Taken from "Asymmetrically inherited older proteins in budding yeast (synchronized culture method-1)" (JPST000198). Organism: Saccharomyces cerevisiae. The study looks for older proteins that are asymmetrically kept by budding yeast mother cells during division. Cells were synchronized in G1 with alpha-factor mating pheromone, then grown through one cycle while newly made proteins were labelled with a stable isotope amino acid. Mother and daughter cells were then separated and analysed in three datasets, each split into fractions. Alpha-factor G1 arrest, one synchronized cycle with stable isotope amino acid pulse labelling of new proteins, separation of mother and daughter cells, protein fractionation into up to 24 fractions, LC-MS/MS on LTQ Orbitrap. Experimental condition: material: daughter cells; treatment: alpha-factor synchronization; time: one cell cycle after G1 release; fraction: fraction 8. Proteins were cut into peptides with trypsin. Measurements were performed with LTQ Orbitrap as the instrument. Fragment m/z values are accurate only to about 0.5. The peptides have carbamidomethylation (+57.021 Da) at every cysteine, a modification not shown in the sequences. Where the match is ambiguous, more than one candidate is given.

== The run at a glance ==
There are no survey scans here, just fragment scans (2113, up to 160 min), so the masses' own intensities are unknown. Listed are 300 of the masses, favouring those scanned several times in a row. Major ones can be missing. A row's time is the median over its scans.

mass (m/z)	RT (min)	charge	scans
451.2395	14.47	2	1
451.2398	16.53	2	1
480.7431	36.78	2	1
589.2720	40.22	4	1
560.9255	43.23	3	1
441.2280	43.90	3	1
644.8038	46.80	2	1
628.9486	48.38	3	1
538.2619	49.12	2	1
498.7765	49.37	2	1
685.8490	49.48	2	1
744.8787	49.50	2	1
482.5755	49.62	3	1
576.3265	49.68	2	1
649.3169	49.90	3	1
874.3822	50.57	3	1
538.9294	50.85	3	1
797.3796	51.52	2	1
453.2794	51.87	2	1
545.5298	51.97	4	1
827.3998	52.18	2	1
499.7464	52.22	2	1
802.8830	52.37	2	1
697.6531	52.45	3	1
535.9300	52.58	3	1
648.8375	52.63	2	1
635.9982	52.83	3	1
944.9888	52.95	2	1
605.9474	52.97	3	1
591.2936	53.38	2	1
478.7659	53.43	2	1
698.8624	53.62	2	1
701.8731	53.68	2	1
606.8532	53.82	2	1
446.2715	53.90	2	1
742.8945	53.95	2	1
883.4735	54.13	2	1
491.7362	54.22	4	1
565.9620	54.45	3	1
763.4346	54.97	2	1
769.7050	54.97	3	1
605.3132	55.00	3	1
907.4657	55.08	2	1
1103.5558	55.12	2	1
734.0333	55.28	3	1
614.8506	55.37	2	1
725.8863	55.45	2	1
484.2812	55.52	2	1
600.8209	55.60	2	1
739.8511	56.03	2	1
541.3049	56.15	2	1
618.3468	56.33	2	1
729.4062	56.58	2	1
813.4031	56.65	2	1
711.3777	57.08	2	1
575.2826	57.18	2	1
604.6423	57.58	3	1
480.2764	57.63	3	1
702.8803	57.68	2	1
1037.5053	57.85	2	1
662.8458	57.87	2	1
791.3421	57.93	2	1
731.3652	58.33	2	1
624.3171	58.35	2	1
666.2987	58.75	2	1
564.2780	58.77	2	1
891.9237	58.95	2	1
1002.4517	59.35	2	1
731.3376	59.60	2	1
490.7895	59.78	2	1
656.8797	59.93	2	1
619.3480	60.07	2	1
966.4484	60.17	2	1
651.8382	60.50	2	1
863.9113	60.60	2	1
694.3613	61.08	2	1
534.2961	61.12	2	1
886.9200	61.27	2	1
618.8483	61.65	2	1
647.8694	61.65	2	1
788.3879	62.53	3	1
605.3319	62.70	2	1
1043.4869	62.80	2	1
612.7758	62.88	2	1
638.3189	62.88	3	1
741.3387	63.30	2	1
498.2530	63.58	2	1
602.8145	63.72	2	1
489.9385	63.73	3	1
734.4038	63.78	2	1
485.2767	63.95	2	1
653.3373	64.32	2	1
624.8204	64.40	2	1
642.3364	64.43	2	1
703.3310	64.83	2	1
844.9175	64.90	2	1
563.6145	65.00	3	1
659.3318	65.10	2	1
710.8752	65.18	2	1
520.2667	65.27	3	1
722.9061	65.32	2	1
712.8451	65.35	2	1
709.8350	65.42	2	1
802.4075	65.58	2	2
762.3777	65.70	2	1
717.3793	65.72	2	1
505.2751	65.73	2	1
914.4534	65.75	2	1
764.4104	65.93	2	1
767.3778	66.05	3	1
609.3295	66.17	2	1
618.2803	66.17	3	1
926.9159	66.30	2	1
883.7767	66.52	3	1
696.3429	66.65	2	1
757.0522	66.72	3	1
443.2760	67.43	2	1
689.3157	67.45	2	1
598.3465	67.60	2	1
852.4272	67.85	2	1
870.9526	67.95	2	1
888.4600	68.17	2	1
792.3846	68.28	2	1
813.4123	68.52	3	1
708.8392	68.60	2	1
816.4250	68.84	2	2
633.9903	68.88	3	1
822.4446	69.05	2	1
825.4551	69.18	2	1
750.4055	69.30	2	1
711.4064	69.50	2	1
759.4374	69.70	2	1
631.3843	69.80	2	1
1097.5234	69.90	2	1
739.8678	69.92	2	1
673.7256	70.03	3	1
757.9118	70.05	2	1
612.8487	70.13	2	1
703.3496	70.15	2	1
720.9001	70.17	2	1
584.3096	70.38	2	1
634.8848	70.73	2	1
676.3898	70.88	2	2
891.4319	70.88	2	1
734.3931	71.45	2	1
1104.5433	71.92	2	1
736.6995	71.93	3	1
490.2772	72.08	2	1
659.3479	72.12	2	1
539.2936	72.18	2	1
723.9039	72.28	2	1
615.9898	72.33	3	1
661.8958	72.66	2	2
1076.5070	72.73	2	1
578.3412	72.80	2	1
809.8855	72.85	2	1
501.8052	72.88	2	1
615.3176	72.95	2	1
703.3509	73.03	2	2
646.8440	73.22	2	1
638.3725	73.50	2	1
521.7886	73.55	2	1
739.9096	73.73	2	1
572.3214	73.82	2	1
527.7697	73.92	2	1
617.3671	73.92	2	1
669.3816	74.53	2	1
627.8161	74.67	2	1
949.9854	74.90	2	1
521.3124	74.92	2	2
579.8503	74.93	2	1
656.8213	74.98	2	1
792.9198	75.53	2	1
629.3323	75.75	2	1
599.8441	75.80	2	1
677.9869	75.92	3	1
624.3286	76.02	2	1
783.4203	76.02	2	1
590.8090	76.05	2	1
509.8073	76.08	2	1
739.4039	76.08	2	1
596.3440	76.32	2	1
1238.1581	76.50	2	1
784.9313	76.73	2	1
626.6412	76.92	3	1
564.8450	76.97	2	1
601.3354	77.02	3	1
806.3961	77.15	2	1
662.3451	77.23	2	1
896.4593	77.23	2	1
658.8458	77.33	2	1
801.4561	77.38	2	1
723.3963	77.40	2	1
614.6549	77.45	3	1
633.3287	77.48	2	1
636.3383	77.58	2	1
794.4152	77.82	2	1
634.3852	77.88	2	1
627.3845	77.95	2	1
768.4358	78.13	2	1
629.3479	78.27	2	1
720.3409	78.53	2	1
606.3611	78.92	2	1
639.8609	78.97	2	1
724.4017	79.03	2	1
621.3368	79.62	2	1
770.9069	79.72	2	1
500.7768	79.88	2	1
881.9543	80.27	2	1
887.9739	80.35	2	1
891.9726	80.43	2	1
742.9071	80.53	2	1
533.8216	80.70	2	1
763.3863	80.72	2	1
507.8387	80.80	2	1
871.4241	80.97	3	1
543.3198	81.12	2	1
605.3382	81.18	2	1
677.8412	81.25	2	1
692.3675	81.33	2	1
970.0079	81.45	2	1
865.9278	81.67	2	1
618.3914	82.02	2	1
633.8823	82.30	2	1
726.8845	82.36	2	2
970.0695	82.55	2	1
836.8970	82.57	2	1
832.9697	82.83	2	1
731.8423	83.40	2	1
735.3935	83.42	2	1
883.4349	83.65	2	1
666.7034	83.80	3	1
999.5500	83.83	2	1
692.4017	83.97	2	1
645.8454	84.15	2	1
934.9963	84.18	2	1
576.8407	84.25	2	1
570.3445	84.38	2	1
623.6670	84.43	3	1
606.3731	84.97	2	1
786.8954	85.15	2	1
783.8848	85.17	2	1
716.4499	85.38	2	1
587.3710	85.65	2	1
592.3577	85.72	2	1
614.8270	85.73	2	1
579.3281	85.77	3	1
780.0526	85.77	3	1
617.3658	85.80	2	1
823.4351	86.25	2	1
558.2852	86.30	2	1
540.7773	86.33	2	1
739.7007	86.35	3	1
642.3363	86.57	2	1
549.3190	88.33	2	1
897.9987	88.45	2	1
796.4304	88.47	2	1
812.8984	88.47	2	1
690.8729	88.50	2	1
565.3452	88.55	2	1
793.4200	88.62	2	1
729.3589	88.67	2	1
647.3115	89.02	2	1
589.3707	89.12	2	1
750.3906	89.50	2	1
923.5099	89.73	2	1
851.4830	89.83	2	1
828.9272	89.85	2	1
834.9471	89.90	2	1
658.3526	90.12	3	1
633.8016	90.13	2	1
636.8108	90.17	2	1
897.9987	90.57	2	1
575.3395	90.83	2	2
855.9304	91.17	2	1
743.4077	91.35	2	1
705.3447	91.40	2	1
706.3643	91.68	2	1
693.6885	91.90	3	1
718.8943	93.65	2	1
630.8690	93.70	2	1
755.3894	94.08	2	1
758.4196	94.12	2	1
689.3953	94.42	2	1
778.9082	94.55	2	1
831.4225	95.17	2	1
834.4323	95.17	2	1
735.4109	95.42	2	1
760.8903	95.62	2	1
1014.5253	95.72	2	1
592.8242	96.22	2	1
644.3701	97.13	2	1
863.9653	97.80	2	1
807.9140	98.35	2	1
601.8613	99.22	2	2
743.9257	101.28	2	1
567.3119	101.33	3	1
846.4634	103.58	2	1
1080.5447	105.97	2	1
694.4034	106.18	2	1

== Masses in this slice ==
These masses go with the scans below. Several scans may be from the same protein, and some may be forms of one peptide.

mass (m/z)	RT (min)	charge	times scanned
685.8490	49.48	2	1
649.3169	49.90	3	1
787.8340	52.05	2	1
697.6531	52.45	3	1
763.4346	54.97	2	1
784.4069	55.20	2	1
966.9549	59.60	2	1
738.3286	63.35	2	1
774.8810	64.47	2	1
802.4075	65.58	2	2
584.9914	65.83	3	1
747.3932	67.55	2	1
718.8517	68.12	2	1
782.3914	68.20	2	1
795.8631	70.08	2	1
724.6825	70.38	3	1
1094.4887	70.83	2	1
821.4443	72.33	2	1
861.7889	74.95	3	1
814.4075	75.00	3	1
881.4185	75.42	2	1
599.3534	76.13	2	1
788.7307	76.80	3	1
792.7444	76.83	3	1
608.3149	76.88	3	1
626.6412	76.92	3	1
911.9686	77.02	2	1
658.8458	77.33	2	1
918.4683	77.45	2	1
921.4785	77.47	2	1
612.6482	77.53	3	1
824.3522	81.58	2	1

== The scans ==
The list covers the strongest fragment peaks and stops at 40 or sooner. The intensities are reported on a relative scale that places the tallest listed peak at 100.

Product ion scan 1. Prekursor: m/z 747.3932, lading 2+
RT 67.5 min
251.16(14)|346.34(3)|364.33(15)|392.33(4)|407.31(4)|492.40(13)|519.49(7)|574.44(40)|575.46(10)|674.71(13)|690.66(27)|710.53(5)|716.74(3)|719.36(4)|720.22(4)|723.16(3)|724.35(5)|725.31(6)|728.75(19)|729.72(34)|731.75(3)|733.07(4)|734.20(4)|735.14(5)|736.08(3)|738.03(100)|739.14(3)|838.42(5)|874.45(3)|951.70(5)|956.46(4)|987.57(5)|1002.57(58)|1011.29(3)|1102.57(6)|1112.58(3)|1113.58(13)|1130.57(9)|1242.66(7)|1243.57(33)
Peak labels: 251.16 [b2]; 346.34 [b3-18]; 364.33 [b3]; 392.33 [y3]; 492.40 [b4]; 674.71 [b12^2+]; 690.66 [y12^2+]; 719.36 [y6]; 738.03 [parent-18^2+]; 874.45 [b8]; 987.57 [b9]; 1002.57 [y9]; 1102.57 [b10]; 1112.58 [y10-18]; 1113.58 [y10-17]; 1130.57 [y10]; 1243.57 [y11]
Proposed peptides: {"LHLQPGEVLDMNK": 0.99}
Source protein: Large ribosomal subunit protein uL15m (MRPL10, P36520)

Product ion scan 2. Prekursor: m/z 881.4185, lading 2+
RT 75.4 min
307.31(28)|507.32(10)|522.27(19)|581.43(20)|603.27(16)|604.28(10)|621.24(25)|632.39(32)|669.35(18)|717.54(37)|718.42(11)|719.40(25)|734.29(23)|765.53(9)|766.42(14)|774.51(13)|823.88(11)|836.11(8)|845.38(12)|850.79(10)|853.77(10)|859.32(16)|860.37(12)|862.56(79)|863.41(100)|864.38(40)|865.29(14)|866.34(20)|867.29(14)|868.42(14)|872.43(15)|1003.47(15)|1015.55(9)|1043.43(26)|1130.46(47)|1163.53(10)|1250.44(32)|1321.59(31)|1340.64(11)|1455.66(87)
Peak labels: 307.31 [y2]; 522.27 [b9^2+]; 581.43 [b6-18]; 632.39 [y5]; 719.40 [y6]; 765.53 [y13-18^2+]; 774.51 [y13^2+]; 823.88 [y14^2+]; 866.34 [y7]; 867.29 [y7 isotope]; 872.43 [parent-18^2+]; 1003.47 [y8]; 1043.43 [b9]; 1130.46 [b10]; 1163.53 [y9]; 1250.44 [y10]; 1321.59 [y11]; 1340.64 [b12]; 1455.66 [b13]
Proposed peptides: {"DVLIASCHFSPLDCK": 0.99}
Source protein: Diphthine methyltransferase (RRT2, P38332)

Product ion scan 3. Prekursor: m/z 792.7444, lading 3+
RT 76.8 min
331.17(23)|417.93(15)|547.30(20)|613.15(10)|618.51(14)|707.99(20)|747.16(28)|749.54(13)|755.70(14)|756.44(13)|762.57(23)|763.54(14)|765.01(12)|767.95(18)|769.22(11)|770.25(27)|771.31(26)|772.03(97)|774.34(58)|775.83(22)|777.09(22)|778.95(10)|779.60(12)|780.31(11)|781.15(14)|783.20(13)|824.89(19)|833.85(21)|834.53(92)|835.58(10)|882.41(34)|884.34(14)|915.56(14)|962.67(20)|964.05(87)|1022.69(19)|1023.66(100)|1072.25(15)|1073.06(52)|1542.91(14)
Peak labels: 331.17 [b3]; 417.93 [y8^2+]; 707.99 [b12^2+]; 747.16 [y14^2+]; 772.03 [b13^2+]; 834.53 [y8]; 835.58 [y8 isotope]; 884.34 [b7]; 962.67 [y9]; 1023.66 [y18^2+]; 1073.06 [y19^2+]; 1542.91 [b13]
Proposed peptides: {"CAVLYDR(+6.02)PASQFQPLAGDISR(+6.02)": 0.85}
Source protein: Chitobiosyldiphosphodolichol beta-mannosyltransferase (ALG1, P16661)

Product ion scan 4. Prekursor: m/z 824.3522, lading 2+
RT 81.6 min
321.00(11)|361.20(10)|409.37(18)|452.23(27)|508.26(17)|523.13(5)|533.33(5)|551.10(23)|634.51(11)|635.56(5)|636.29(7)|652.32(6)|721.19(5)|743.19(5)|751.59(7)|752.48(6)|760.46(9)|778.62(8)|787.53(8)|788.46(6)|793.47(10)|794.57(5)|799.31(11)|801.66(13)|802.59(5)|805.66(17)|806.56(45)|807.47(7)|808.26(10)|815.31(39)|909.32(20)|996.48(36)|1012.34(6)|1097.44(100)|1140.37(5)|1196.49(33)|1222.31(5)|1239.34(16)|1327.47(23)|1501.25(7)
Peak labels: 321.00 [b2]; 409.37 [y3]; 452.23 [b3]; 508.26 [y4]; 523.13 [a4]; 533.33 [b4-18]; 551.10 [b4]; 636.29 [y5]; 652.32 [b5]; 721.19 [b6-18]; 808.26 [b7-18]; 815.31 [parent-18^2+]; 909.32 [y7]; 996.48 [y8]; 1012.34 [b8]; 1097.44 [y9]; 1140.37 [b9]; 1196.49 [y10]; 1222.31 [b10-17]; 1239.34 [b10]; 1327.47 [y11]
Proposed peptides: {"CCMVTSSWQVFDK": 0.99}
Source protein: Serine/threonine-protein phosphatase 4 regulatory subunit 2 (PSY4, P38193)

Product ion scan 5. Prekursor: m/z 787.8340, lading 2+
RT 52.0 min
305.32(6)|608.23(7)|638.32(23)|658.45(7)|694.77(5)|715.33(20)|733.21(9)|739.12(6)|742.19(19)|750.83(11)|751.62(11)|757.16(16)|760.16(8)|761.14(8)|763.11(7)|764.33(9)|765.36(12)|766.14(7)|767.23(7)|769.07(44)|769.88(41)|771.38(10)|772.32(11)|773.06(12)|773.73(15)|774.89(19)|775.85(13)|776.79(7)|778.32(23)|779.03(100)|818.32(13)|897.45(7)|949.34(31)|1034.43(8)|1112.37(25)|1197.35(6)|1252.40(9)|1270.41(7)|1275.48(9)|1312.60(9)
Peak labels: 305.32 [y3]; 608.23 [b5-18]; 638.32 [y10^2+]; 658.45 [y6]; 694.77 [y11^2+]; 757.16 [b6]; 779.03 [parent-18^2+]; 818.32 [y7]; 949.34 [y8]; 1112.37 [y9]; 1252.40 [b10-18]; 1270.41 [b10]; 1275.48 [y10]
Proposed peptides: {"EGIYYMCTHDGTK": 0.99}
Source protein: Uncharacterized protein YJR142W (YJR142W, P47173)

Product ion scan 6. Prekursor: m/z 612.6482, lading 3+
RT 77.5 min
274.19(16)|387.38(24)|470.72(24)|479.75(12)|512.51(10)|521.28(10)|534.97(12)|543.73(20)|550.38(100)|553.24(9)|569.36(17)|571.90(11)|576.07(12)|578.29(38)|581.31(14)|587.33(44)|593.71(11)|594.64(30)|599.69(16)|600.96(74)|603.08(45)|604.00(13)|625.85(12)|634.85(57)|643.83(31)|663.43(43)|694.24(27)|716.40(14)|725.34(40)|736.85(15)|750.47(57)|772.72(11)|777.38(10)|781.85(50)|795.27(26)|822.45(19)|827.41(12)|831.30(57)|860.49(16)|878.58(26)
Peak labels: 274.19 [y2]; 387.38 [y3]; 470.72 [b8-18^2+]; 479.75 [b8^2+]; 521.28 [y8^2+]; 534.97 [b9-18^2+]; 543.73 [b9^2+]; 550.38 [y4]; 553.24 [a5]; 571.90 [y9^2+]; 578.29 [b10-18^2+]; 581.31 [b5]; 587.33 [b10^2+]; 634.85 [b11-18^2+]; 643.83 [b11^2+]; 663.43 [y5]; 694.24 [b6]; 716.40 [b12-18^2+]; 725.34 [b12^2+]; 750.47 [y6]; 777.38 [b7-18]; 781.85 [b13^2+]; 795.27 [b7]; 822.45 [b14-18^2+]; 831.30 [b14^2+]; 860.49 [y7-18]; 878.58 [y7]
Proposed peptides: {"NHDDVITYQSLYIVR": 0.99}
Source protein: Protein transport protein SEC24 (SEC24, P40482)

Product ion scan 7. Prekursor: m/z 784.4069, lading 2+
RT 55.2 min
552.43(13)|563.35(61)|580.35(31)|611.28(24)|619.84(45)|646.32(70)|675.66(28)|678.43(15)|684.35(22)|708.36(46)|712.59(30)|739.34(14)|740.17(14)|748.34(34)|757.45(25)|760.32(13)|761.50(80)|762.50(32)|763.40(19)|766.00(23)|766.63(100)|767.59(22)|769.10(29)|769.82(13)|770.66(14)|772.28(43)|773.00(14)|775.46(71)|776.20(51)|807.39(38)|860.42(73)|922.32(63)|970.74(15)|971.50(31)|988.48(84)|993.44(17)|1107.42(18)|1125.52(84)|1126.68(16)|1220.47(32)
Peak labels: 563.35 [y10^2+]; 580.35 [b5]; 619.84 [y11^2+]; 646.32 [y6]; 684.35 [y12^2+]; 708.36 [b6]; 761.50 [y7]; 762.50 [y7 isotope]; 775.46 [parent-18^2+]; 807.39 [b7]; 860.42 [y8]; 922.32 [b8]; 988.48 [y9]; 993.44 [b9]; 1107.42 [b10]; 1125.52 [y10]; 1126.68 [y10 isotope]; 1220.47 [b11]
Proposed peptides: {"SLEIHQVDANLNSK": 0.99}
Source protein: Factor arrest protein 8 (FAR8, Q05040)

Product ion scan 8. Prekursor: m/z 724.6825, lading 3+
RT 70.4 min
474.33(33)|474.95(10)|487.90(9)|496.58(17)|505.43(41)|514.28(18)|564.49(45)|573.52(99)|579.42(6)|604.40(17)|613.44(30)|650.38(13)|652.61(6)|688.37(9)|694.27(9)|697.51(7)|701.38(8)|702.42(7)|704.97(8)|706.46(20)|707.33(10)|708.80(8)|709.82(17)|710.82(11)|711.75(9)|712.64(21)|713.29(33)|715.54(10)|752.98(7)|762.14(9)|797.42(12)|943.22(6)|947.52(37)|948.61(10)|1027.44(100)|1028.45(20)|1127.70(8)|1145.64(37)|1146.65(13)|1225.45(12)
Peak labels: 474.33 [y8^2+]; 505.43 [b9-18^2+]; 514.28 [b9^2+]; 564.49 [y10-18^2+]; 573.52 [y10^2+]; 579.42 [y4]; 604.40 [b11-18^2+]; 613.44 [b11^2+]; 650.38 [y5]; 688.37 [y12^2+]; 762.14 [b14^2+]; 797.42 [b7 or b15^2+]; 943.22 [b17^2+]; 947.52 [y8]; 948.61 [y8 isotope]; 1027.44 [b9]; 1028.45 [b9 isotope]; 1127.70 [y10-18]; 1145.64 [y10]; 1146.65 [y10 isotope]; 1225.45 [b11]
Proposed peptides: {"NTDHSNQTEPTPSLAQYLR": 0.90}
Source protein: Eisosome protein SEG1 (SEG1, Q04279)

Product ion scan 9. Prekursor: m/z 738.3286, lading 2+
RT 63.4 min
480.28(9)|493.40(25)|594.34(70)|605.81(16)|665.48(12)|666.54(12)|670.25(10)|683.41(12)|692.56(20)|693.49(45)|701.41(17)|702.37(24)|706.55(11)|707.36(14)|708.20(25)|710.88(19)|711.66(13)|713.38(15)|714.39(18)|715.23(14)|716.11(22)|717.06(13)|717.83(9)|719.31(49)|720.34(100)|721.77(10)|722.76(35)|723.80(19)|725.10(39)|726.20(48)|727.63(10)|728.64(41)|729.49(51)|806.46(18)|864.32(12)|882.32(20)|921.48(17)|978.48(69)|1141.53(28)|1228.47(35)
Peak labels: 493.40 [y4]; 594.34 [y5]; 670.25 [b6]; 693.49 [y6]; 729.49 [parent-18^2+]; 806.46 [y7]; 864.32 [b8-18]; 882.32 [b8]; 921.48 [y8]; 978.48 [y9]; 1141.53 [y10]; 1228.47 [y11]
Proposed peptides: {"CSSYGDLVTSQMK": 0.99}
Source protein: ATP-dependent helicase FUN30 (FUN30, P31380)

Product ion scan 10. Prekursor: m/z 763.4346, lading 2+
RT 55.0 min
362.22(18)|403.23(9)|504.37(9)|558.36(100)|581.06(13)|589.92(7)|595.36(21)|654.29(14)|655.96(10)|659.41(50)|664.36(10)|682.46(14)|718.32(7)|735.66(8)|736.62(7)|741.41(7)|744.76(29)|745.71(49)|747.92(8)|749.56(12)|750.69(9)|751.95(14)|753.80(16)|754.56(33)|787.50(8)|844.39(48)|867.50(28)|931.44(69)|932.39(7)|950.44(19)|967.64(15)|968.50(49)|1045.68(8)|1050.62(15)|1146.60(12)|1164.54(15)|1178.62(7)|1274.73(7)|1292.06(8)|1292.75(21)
Peak labels: -
Proposed peptides: no reliable match

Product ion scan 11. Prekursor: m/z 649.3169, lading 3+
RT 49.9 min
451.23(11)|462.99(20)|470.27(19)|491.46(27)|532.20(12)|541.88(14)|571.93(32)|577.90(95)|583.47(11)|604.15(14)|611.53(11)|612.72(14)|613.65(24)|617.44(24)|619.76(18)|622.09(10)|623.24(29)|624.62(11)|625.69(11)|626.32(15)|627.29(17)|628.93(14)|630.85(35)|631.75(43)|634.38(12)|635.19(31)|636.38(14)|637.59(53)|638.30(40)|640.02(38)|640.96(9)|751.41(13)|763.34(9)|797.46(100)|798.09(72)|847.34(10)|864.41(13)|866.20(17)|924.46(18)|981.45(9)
Peak labels: 470.27 [y4]; 491.46 [y9^2+]; 532.20 [y15^3+]; 541.88 [y10^2+]; 577.90 [y16^3+]; 583.47 [y5 or y11-18^2+]; 611.53 [y17^3+]; 763.34 [b7]; 797.46 [y15^2+]; 847.34 [b8-17]; 864.41 [b8]; 866.20 [y16^2+]; 924.46 [y8]; 981.45 [y9]
Proposed peptides: {"NTHPEALTTGPDELSHAR": 0.99}
Source protein: Polyphosphatidylinositol phosphatase INP52 (INP52, P50942)

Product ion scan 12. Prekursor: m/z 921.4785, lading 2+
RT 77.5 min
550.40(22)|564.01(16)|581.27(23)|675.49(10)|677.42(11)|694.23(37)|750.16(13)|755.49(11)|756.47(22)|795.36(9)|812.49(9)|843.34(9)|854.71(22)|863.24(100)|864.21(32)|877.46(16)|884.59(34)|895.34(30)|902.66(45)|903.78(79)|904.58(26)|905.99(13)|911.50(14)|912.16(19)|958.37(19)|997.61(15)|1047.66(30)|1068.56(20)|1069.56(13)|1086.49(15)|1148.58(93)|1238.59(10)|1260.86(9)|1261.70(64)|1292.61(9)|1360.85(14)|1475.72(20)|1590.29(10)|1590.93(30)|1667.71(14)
Compared with scan 6, this peptide measures about 6.02 Da heavier. Shared peaks include scan 6's b5, b6 and b7. Moved by the same mass: scan 6's y6 to 756.47, y7 to 884.59.
Peak labels: 564.01 [b5-17]; 581.27 [b5]; 677.42 [b6-17]; 694.23 [b6]; 756.47 [y6]; 795.36 [b7]; 884.59 [y7]; 958.37 [b8]; 1047.66 [y8]; 1068.56 [b9-18]; 1086.49 [b9]; 1148.58 [y9]; 1261.70 [y10]; 1360.85 [y11]; 1475.72 [y12]; 1590.93 [y13]
Proposed peptides: {"NHDDVITYQSLYIVR(+6.02)": 0.99}
Source protein: Protein transport protein SEC24 (SEC24, P40482)

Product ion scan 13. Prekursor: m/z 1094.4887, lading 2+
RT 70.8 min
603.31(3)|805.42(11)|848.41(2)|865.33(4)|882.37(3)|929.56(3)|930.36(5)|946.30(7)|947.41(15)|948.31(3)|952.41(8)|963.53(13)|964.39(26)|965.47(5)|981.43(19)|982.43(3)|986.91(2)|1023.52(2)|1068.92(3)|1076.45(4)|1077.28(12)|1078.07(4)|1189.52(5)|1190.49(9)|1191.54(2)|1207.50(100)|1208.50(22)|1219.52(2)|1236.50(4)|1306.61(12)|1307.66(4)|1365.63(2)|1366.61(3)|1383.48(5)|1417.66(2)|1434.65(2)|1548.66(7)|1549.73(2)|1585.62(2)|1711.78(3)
Peak labels: 603.31 [y5]; 805.42 [y7]; 865.33 [b7-17]; 882.37 [b7]; 952.41 [y8]; 963.53 [b8-18]; 964.39 [b8-17]; 965.47 [b8-17 isotope]; 981.43 [b8]; 982.43 [b8 isotope]; 1023.52 [y9]; 1189.52 [y11-18]; 1190.49 [y11-17]; 1191.54 [y11-17 isotope]; 1207.50 [y11]; 1208.50 [y11 isotope]; 1219.52 [b11-17]; 1236.50 [b11]; 1306.61 [y12]; 1307.66 [y12 isotope]; 1365.63 [b12-18]; 1366.61 [b12-17]; 1383.48 [b12]; 1417.66 [y13-17]; 1434.65 [y13]; 1548.66 [y14]; 1549.73 [y14 isotope]; 1585.62 [b14]; 1711.78 [y15]
Proposed peptides: {"NTNFYNQVPSAFSDNNNNK": 0.99}
Source protein: ATPase histone chaperone YTA7 (YTA7, P40340)

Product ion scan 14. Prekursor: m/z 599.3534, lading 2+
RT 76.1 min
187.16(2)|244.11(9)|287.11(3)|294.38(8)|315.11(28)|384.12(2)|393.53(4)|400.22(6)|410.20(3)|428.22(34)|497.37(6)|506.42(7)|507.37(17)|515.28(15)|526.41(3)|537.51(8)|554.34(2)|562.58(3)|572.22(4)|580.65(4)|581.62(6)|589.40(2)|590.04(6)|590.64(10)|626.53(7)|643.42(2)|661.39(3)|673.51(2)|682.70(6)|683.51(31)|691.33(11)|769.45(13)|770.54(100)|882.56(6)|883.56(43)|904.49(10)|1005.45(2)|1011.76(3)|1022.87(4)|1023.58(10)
Peak labels: -
Proposed peptides: none found

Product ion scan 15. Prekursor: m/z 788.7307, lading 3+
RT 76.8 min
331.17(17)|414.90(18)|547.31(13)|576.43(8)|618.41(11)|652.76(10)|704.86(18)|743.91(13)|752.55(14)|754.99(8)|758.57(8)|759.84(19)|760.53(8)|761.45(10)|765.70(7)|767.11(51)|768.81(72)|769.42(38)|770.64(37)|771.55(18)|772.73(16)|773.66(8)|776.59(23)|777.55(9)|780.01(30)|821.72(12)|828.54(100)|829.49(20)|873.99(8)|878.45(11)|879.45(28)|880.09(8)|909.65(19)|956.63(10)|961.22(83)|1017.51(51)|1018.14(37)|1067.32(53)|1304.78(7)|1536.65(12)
Compared with scan 3, this peptide measures about 12.04 Da lighter. Shared peaks include that scan's b3. Moved by the same mass, divided by the ion's charge: scan 3's y18^2+ to 1017.51, y19^2+ to 1067.32.
Peak labels: 331.17 [b3]; 414.90 [y8^2+]; 547.31 [y5]; 618.41 [y6]; 704.86 [b12^2+]; 743.91 [y14^2+]; 759.84 [b13-18^2+]; 768.81 [b13^2+]; 821.72 [y15^2+]; 828.54 [y8]; 829.49 [y8 isotope]; 873.99 [b15^2+]; 878.45 [b7]; 879.45 [y16^2+]; 909.65 [b16^2+]; 956.63 [y9]; 961.22 [y17^2+]; 1017.51 [y18^2+]; 1067.32 [y19^2+]; 1536.65 [b13]
Proposed peptides: {"CAVLYDRPASQFQPLAGDISR": 0.99}
Source protein: Chitobiosyldiphosphodolichol beta-mannosyltransferase (ALG1, P16661)

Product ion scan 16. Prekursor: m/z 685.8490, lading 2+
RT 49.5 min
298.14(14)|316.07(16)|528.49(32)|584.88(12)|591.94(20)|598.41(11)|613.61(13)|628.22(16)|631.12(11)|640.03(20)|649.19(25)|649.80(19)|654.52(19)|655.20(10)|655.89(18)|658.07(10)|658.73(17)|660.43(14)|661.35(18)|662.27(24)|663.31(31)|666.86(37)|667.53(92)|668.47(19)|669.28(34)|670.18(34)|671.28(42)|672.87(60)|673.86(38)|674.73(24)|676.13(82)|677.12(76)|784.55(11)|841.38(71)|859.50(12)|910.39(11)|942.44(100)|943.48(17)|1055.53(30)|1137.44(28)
Peak labels: 298.14 [b3-18]; 316.07 [b3]; 528.49 [y10^2+]; 584.88 [y11^2+]; 598.41 [y5]; 628.22 [y12^2+]; 669.28 [y6]; 841.38 [y8]; 910.39 [b9]; 942.44 [y9]; 943.48 [y9 isotope]; 1055.53 [y10]; 1137.44 [b11]
Proposed peptides: {"DSIITGDAHNISK": 0.99}
Source protein: Cell wall integrity and stress response component 2 (WSC2, P53832)

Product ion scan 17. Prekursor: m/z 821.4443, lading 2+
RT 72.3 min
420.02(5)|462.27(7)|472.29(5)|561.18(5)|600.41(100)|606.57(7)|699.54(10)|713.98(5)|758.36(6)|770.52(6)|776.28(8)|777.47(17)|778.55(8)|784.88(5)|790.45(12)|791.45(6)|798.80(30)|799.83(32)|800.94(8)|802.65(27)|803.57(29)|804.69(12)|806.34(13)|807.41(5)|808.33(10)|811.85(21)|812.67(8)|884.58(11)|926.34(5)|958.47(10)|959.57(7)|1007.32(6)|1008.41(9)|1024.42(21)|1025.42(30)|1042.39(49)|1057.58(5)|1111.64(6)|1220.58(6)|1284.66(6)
Peak labels: 600.41 [y6]; 699.54 [y7]; 713.98 [y14^2+]; 758.36 [b7]; 770.52 [y8]; 884.58 [y9]; 926.34 [b9-17]; 1024.42 [b10-18]; 1042.39 [b10]
Proposed peptides: {"NTDSLNLNAVPGTVVK": 0.90}
Source protein: Fork head protein homolog 1 (FKH1, P40466)

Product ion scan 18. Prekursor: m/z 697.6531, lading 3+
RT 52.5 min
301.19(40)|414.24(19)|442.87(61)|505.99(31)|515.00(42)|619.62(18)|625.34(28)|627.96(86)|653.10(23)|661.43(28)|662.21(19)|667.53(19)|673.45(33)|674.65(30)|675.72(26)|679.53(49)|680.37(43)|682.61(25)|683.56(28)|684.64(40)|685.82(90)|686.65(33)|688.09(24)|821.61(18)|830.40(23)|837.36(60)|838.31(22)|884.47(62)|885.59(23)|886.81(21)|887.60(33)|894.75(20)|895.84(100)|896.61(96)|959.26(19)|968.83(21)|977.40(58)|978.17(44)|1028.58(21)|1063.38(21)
Peak labels: 301.19 [b2]; 414.24 [b3-18]; 442.87 [y7^2+]; 515.00 [y9^2+]; 627.96 [y11^2+]; 653.10 [b11^2+]; 673.45 [y5]; 821.61 [y14-18^2+]; 830.40 [y14^2+]; 837.36 [b6]; 838.31 [b6 isotope]; 884.47 [y7]; 885.59 [y7 isotope]; 895.84 [y15^2+]; 977.40 [y16^2+]; 1028.58 [y9]; 1063.38 [b8]
Proposed peptides: {"HYMEEFPEGSPNNHLQR(+6.02)": 0.99}
Source protein: U1 small nuclear ribonucleoprotein 70 kDa homolog (SNP1, Q00916)

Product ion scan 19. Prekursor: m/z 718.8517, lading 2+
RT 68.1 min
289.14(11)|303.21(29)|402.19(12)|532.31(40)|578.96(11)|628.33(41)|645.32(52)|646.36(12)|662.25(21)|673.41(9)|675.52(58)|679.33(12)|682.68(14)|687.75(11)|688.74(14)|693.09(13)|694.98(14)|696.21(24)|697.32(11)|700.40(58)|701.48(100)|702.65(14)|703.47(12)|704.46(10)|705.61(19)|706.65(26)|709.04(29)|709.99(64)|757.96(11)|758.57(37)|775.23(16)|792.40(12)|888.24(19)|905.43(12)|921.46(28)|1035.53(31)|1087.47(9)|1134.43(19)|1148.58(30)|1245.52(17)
Peak labels: 289.14 [b2]; 303.21 [y2]; 402.19 [b3]; 532.31 [y4]; 628.33 [y5-17]; 645.32 [y5]; 646.36 [y5 isotope]; 662.25 [b5-17]; 679.33 [b5]; 709.99 [parent-18^2+]; 758.57 [y6]; 792.40 [b6]; 905.43 [b7]; 921.46 [y7]; 1035.53 [y8]; 1134.43 [b9]; 1148.58 [y9]; 1245.52 [b10-17]
Proposed peptides: {"CQLNYLLNDQR": 0.99}
Source protein: Mitochondrial fusion and transport protein UGO1 (UGO1, Q03327)

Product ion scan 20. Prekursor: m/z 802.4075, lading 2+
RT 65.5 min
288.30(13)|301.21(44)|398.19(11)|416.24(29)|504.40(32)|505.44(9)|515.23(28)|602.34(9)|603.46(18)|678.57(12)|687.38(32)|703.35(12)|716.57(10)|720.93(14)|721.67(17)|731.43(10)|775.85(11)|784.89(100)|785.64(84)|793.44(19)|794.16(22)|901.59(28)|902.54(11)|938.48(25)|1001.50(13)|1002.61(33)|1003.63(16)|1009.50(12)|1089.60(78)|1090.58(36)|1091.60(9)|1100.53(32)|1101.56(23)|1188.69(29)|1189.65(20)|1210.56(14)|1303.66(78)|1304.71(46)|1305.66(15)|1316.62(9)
Peak labels: 288.30 [y2]; 301.21 [b2]; 398.19 [b3-18]; 416.24 [b3]; 504.40 [y4]; 505.44 [y4 isotope]; 515.23 [b4]; 602.34 [b5]; 603.46 [y5]; 703.35 [b6]; 716.57 [y6]; 720.93 [y13^2+]; 793.44 [parent-18^2+]; 901.59 [y8]; 902.54 [y8 isotope]; 1001.50 [b9]; 1002.61 [y9]; 1003.63 [y9 isotope]; 1089.60 [y10]; 1090.58 [y10 isotope]; 1100.53 [b10]; 1101.56 [b10 isotope]; 1188.69 [y11]; 1189.65 [y11 isotope]; 1303.66 [y12]; 1304.71 [y12 isotope]; 1316.62 [b12]
Proposed peptides: {"YHDVSTGQLVSELR": 0.99}
Source protein: U3 small nucleolar RNA-associated protein 7 (UTP7, P40055)

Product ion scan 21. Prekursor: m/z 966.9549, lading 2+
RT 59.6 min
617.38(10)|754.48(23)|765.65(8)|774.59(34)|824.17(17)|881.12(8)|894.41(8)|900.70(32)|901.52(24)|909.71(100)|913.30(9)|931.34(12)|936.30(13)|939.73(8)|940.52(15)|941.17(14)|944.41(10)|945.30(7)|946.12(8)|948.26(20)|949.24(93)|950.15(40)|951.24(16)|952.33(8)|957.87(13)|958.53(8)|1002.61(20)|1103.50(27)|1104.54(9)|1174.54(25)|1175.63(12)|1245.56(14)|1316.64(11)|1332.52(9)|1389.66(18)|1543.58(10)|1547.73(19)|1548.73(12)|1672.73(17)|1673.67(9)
Peak labels: 617.38 [y5]; 754.48 [y6]; 774.59 [y15^2+]; 824.17 [y16^2+]; 881.12 [y17^2+]; 900.70 [y18-18^2+]; 909.71 [y18^2+]; 913.30 [b11-18]; 931.34 [b11]; 957.87 [parent-18^2+]; 1002.61 [y8]; 1103.50 [y9]; 1104.54 [y9 isotope]; 1174.54 [y10]; 1175.63 [y10 isotope]; 1245.56 [y11]; 1316.64 [b14]; 1332.52 [y12]; 1389.66 [y13]; 1543.58 [b16]; 1547.73 [y15]; 1548.73 [y15 isotope]; 1672.73 [b17]; 1673.67 [b17 isotope]
Proposed peptides: {"DGNVGTGSAATTFHNLENK": 0.99}
Source protein: GID complex subunit 8 (GID8, P40208)

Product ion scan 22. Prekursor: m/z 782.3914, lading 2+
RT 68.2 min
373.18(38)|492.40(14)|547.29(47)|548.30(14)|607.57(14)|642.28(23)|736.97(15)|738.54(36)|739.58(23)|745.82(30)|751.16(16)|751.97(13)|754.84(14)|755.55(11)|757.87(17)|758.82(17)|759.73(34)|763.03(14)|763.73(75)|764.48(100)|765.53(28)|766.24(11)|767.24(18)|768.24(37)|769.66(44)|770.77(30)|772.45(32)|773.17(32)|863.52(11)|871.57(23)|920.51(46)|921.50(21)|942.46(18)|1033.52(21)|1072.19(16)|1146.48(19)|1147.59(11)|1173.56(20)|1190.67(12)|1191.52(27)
Peak labels: 492.40 [y4]; 607.57 [y5]; 773.17 [parent-18^2+]; 871.57 [y7]; 942.46 [y8]; 1190.67 [y10]
Proposed peptides: {"NTASTFATYDLPTR(+6.02)": 0.80}
Source protein: Cell wall integrity and stress response component 2 (WSC2, P53832), if the peptide is right

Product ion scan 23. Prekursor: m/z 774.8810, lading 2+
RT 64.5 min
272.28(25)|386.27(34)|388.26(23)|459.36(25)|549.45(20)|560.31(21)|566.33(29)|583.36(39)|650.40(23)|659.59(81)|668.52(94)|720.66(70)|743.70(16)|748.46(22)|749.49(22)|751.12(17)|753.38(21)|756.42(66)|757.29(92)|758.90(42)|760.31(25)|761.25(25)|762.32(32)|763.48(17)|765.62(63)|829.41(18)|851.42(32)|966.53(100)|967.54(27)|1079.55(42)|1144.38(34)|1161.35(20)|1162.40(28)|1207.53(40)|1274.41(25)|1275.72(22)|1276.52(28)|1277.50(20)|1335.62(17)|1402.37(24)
Peak labels: 388.26 [y3]; 459.36 [y4]; 560.31 [y5]; 566.33 [b5-17]; 583.36 [b5]; 668.52 [y11^2+]; 720.66 [y6]; 765.62 [parent-18^2+]; 829.41 [b7]; 851.42 [y7]; 966.53 [y8]; 967.54 [y8 isotope]; 1079.55 [y9]; 1161.35 [b10]; 1207.53 [y10]; 1274.41 [b11]; 1335.62 [y11]
Proposed peptides: {"NVQQLDMCTALQK": 0.99}
Source protein: Threonine--tRNA ligase, mitochondrial (MST1, P07236)

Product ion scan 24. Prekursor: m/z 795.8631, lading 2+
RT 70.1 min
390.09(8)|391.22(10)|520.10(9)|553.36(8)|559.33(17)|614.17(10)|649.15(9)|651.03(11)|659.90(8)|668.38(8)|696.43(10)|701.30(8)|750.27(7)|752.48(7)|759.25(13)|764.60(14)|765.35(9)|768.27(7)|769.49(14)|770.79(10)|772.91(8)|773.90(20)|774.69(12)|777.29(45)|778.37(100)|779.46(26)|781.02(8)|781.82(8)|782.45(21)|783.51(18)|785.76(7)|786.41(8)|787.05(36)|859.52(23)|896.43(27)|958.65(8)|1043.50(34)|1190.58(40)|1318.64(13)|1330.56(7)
Peak labels: 553.36 [y5]; 651.03 [y11-18^2+]; 659.90 [y11^2+]; 668.38 [y6]; 701.30 [y12-18^2+]; 765.35 [y7-17]; 782.45 [y7]; 787.05 [parent-18^2+]; 896.43 [y8]; 1043.50 [y9]; 1190.58 [y10]; 1318.64 [y11]
Proposed peptides: {"NGTQFFNNDFATSK": 0.99}
Source protein: Protein SYG1 (SYG1, P40528)

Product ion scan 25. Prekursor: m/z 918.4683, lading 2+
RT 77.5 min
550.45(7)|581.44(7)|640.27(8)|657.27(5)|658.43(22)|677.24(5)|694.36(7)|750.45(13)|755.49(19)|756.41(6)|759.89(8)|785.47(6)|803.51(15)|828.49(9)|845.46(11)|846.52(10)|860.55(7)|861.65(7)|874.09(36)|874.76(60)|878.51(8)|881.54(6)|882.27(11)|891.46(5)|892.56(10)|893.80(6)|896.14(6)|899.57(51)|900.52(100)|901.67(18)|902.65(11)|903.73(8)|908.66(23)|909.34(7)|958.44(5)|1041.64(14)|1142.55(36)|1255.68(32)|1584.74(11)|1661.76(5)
Same neutral mass as scan 6, in a different charge state and at about the same time. The peaks in common include that scan's b6, y4, y6 and y7.
Peak labels: 550.45 [y4]; 677.24 [b6-17]; 694.36 [b6]; 750.45 [y6]; 860.55 [y7-18]; 878.51 [y7]; 909.34 [parent-18^2+]; 958.44 [b8]; 1041.64 [y8]; 1142.55 [y9]; 1255.68 [y10]; 1584.74 [y13]; 1661.76 [b14]
Proposed peptides: {"NHDDVITYQSLYIVR": 0.99}
Source protein: Protein transport protein SEC24 (SEC24, P40482)

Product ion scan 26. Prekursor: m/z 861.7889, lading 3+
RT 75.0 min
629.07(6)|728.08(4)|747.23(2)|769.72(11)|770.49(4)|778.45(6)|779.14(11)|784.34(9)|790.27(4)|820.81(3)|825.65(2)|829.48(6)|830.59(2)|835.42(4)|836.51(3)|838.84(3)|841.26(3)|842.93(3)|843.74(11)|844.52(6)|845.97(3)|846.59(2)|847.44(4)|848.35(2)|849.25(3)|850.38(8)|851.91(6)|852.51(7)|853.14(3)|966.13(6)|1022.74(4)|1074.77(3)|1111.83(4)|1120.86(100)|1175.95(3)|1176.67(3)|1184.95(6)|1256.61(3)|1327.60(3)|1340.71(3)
Peak labels: 784.34 [y17^2+ or y24-18^3+]; 829.48 [y9]; 830.59 [y9 isotope]; 843.74 [y18-18^2+ or y18-17^2+]; 966.13 [y20^2+]; 1022.74 [y21^2+]; 1120.86 [y23^2+]
Proposed peptides: {"NTQPVLNLHPAAAPTNDAGLAVVDGK": 0.90}
Source protein: Uncharacterized protein YLR177W (YLR177W, Q06251)

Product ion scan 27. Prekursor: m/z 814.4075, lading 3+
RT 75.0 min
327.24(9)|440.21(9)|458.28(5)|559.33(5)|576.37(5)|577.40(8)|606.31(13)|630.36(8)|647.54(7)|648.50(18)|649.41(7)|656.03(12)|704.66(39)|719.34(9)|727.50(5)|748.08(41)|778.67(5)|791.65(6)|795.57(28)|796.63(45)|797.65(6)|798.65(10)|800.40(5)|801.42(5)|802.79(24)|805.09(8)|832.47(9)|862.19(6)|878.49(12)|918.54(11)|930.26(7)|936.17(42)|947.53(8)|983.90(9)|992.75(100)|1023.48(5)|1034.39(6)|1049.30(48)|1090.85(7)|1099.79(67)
Peak labels: 327.24 [b3-18]; 440.21 [b4-18]; 458.28 [b4]; 606.31 [y7]; 656.03 [y13^2+]; 704.66 [y14^2+]; 719.34 [y8]; 748.08 [y15^2+]; 796.63 [b14-18^2+]; 800.40 [b7]; 832.47 [y9]; 862.19 [b15^2+]; 878.49 [y17^2+]; 918.54 [b16^2+]; 936.17 [y18^2+]; 947.53 [b8]; 992.75 [y19^2+]; 1034.39 [b9]; 1049.30 [y20^2+]; 1099.79 [y21^2+]
Proposed peptides: {"NETIIDNFSPHQNVIIGSNGSGK": 0.99}
Source protein: Structural maintenance of chromosomes protein 3 (SMC3, P47037)

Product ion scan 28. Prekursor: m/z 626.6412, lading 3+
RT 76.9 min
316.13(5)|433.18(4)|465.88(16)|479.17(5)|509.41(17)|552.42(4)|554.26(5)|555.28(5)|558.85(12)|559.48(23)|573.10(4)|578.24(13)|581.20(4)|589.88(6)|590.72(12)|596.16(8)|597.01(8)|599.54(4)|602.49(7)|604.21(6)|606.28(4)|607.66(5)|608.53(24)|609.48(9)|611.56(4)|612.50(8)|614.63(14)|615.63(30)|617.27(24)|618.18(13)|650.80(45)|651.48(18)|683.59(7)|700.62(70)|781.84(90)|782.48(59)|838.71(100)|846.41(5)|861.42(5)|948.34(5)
Peak labels: 316.13 [b3]; 465.88 [y8^2+ or b9-18^2+]; 479.17 [b4]; 509.41 [y9^2+]; 558.85 [y10^2+ or b11-18^2+]; 578.24 [b5]; 615.63 [y11^2+]; 650.80 [y12^2+]; 700.62 [y13^2+]; 781.84 [y14^2+]; 838.71 [y15^2+]; 861.42 [b8]; 948.34 [b9]
Proposed peptides: {"SDIYVAIVSDAHNVCSK": 0.99}
Source protein: Rab GDP-dissociation inhibitor (GDI1, P39958)

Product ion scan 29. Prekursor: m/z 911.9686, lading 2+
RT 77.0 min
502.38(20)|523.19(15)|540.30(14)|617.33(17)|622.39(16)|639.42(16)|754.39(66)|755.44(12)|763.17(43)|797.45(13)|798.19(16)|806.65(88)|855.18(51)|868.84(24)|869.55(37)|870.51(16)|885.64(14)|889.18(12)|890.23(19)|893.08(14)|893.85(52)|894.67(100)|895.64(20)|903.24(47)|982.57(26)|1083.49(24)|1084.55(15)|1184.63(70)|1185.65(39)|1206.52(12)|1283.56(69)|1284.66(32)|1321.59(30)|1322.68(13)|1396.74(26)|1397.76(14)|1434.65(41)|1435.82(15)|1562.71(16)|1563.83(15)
Peak labels: 502.38 [y4]; 523.19 [b5-17]; 540.30 [b5]; 617.33 [y5]; 622.39 [b6-17]; 639.42 [b6]; 754.39 [y6]; 755.44 [y6 isotope]; 763.17 [y13^2+]; 797.45 [y14-18^2+]; 806.65 [y14^2+]; 855.18 [y15^2+]; 869.55 [y7]; 870.51 [y7 isotope]; 903.24 [parent-18^2+]; 982.57 [y8]; 1083.49 [y9]; 1084.55 [y9 isotope]; 1184.63 [y10]; 1185.65 [y10 isotope]; 1206.52 [b11]; 1283.56 [y11]; 1284.66 [y11 isotope]; 1321.59 [b12]; 1322.68 [b12 isotope]; 1396.74 [y12]; 1397.76 [y12 isotope]; 1434.65 [b13]; 1435.82 [b13 isotope]; 1562.71 [b14]; 1563.83 [b14 isotope]
Proposed peptides: {"NPSQIVTTLDHDIQNK": 0.99}
Source protein: Homoaconitase, mitochondrial (LYS4, P49367)

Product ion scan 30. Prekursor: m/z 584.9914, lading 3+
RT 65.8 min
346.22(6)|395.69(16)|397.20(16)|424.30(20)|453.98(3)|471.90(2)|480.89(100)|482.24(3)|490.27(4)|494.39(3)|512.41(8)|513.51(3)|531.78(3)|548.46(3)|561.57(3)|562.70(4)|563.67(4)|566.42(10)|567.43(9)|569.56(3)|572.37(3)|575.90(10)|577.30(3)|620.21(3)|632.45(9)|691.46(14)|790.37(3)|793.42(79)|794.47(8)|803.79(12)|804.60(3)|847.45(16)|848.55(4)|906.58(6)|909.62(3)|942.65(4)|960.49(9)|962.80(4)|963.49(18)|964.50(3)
Peak labels: 395.69 [y8^2+]; 397.20 [b7^2+]; 480.89 [y10^2+]; 482.24 [b9^2+]; 620.21 [y6]; 790.37 [y8]; 793.42 [b7]; 794.47 [b7 isotope]; 803.79 [b16^2+]; 960.49 [y10]; 963.49 [b9]; 964.50 [b9 isotope]
Proposed peptides: {"AFTSLLCGLGLSTTLAK": 0.55, "AFTSLLCLGGLSTTLAK": 0.05}
The peaks leave doubt about the order of one residue pair.
Source protein: Carboxypeptidase Y (PRC1, P00729), if the peptide is right

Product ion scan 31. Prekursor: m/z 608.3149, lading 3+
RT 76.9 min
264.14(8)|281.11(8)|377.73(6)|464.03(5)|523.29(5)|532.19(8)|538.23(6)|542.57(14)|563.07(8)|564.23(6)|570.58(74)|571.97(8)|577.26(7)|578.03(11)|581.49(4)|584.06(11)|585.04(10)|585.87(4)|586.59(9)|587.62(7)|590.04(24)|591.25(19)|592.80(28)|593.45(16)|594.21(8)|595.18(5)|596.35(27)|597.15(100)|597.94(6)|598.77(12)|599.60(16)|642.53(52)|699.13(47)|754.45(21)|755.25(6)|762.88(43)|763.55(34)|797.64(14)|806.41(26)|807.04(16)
The same neutral mass as scan 29, in a different charge state and at about the same time. Shared peaks include that scan's y6, y13^2+ and y14^2+.
Peak labels: 281.11 [b3-18]; 377.73 [y6^2+]; 523.29 [b5-17]; 542.57 [y9^2+]; 570.58 [y15^3+]; 592.80 [y10^2+]; 642.53 [y11^2+]; 699.13 [y12^2+]; 754.45 [y6]; 755.25 [y6 isotope]; 762.88 [y13^2+]; 797.64 [y14-18^2+]; 806.41 [y14^2+]
Proposed peptides: {"NPSQIVTTLDHDIQNK": 0.90}
Source protein: Homoaconitase, mitochondrial (LYS4, P49367)

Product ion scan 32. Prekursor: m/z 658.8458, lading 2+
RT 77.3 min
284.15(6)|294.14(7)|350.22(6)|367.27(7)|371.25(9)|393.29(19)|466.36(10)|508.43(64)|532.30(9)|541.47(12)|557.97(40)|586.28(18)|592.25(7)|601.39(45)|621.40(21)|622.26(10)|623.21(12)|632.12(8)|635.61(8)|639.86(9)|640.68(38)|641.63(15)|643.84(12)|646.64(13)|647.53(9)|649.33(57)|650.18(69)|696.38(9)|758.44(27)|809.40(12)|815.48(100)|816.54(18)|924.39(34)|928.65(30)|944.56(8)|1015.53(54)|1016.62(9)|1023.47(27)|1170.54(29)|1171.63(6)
Peak labels: 284.15 [b3-18]; 294.14 [y2]; 371.25 [b4-18]; 393.29 [y3]; 508.43 [y4 or y9^2+]; 541.47 [b6-18]; 557.97 [y10^2+]; 592.25 [y11-18^2+]; 601.39 [y11^2+]; 621.40 [y5]; 622.26 [y5 isotope]; 650.18 [parent-18^2+]; 696.38 [b7]; 758.44 [y6]; 809.40 [b8]; 815.48 [y7]; 816.54 [y7 isotope]; 924.39 [b9]; 928.65 [y8]; 1015.53 [y9]; 1016.62 [y9 isotope]; 1023.47 [b10]; 1170.54 [b11]; 1171.63 [b11 isotope]
Proposed peptides: {"DSVSLGHLDVFK": 0.99}
Source protein: Myosin-4 (MYO4, P32492)

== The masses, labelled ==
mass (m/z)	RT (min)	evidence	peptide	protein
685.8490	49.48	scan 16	DSIITGDAHNISK	WSC2
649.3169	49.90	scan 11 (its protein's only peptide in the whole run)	NTHPEALTTGPDELSHAR	INP52 (rests on one peptide)
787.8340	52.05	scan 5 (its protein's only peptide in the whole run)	EGIYYMCTHDGTK	YJR142W (rests on one peptide)
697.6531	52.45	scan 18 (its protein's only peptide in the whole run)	HYMEEFPEGSPNNHLQR(+6.02)	SNP1 (rests on one peptide)
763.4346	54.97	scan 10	unlabelled	-
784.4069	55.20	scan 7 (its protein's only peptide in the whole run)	SLEIHQVDANLNSK	FAR8 (rests on one peptide)
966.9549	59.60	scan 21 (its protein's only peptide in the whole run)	DGNVGTGSAATTFHNLENK	GID8 (rests on one peptide)
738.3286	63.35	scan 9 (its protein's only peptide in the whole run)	CSSYGDLVTSQMK	FUN30 (rests on one peptide)
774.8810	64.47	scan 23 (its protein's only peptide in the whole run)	NVQQLDMCTALQK	MST1 (rests on one peptide)
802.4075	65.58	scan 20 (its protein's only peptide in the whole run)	YHDVSTGQLVSELR	UTP7 (rests on one peptide)
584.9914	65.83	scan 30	AFTSLLCGLGLSTTLAK (uncertain)	PRC1, if the peptide is right
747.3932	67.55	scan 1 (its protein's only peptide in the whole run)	LHLQPGEVLDMNK	MRPL10 (rests on one peptide)
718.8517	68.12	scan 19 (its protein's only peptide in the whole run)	CQLNYLLNDQR	UGO1 (rests on one peptide)
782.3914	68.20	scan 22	NTASTFATYDLPTR(+6.02) (uncertain)	WSC2, if the peptide is right
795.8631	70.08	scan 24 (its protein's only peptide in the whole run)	NGTQFFNNDFATSK	SYG1 (rests on one peptide)
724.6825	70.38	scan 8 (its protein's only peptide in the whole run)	NTDHSNQTEPTPSLAQYLR	SEG1 (rests on one peptide)
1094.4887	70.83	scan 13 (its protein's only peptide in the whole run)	NTNFYNQVPSAFSDNNNNK	YTA7 (rests on one peptide)
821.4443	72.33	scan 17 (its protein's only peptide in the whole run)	NTDSLNLNAVPGTVVK	FKH1 (rests on one peptide)
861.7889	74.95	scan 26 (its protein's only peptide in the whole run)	NTQPVLNLHPAAAPTNDAGLAVVDGK	YLR177W (rests on one peptide)
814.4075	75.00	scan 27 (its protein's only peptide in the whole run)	NETIIDNFSPHQNVIIGSNGSGK	SMC3 (rests on one peptide)
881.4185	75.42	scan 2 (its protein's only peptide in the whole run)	DVLIASCHFSPLDCK	RRT2 (rests on one peptide)
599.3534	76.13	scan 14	unlabelled	-
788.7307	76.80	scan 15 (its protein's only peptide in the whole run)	CAVLYDRPASQFQPLAGDISR	ALG1 (rests on one peptide)
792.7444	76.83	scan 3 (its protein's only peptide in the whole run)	CAVLYDR(+6.02)PASQFQPLAGDISR(+6.02)	ALG1 (rests on one peptide)
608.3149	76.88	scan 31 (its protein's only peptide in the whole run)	NPSQIVTTLDHDIQNK	LYS4 (rests on one peptide)
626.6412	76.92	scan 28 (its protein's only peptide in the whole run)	SDIYVAIVSDAHNVCSK	GDI1 (rests on one peptide)
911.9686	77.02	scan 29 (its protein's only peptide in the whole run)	NPSQIVTTLDHDIQNK	LYS4 (rests on one peptide)
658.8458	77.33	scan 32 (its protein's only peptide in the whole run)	DSVSLGHLDVFK	MYO4 (rests on one peptide)
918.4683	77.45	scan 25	NHDDVITYQSLYIVR	SEC24
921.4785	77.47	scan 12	NHDDVITYQSLYIVR(+6.02)	SEC24
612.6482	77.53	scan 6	NHDDVITYQSLYIVR	SEC24
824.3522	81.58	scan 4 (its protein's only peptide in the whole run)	CCMVTSSWQVFDK	PSY4 (rests on one peptide)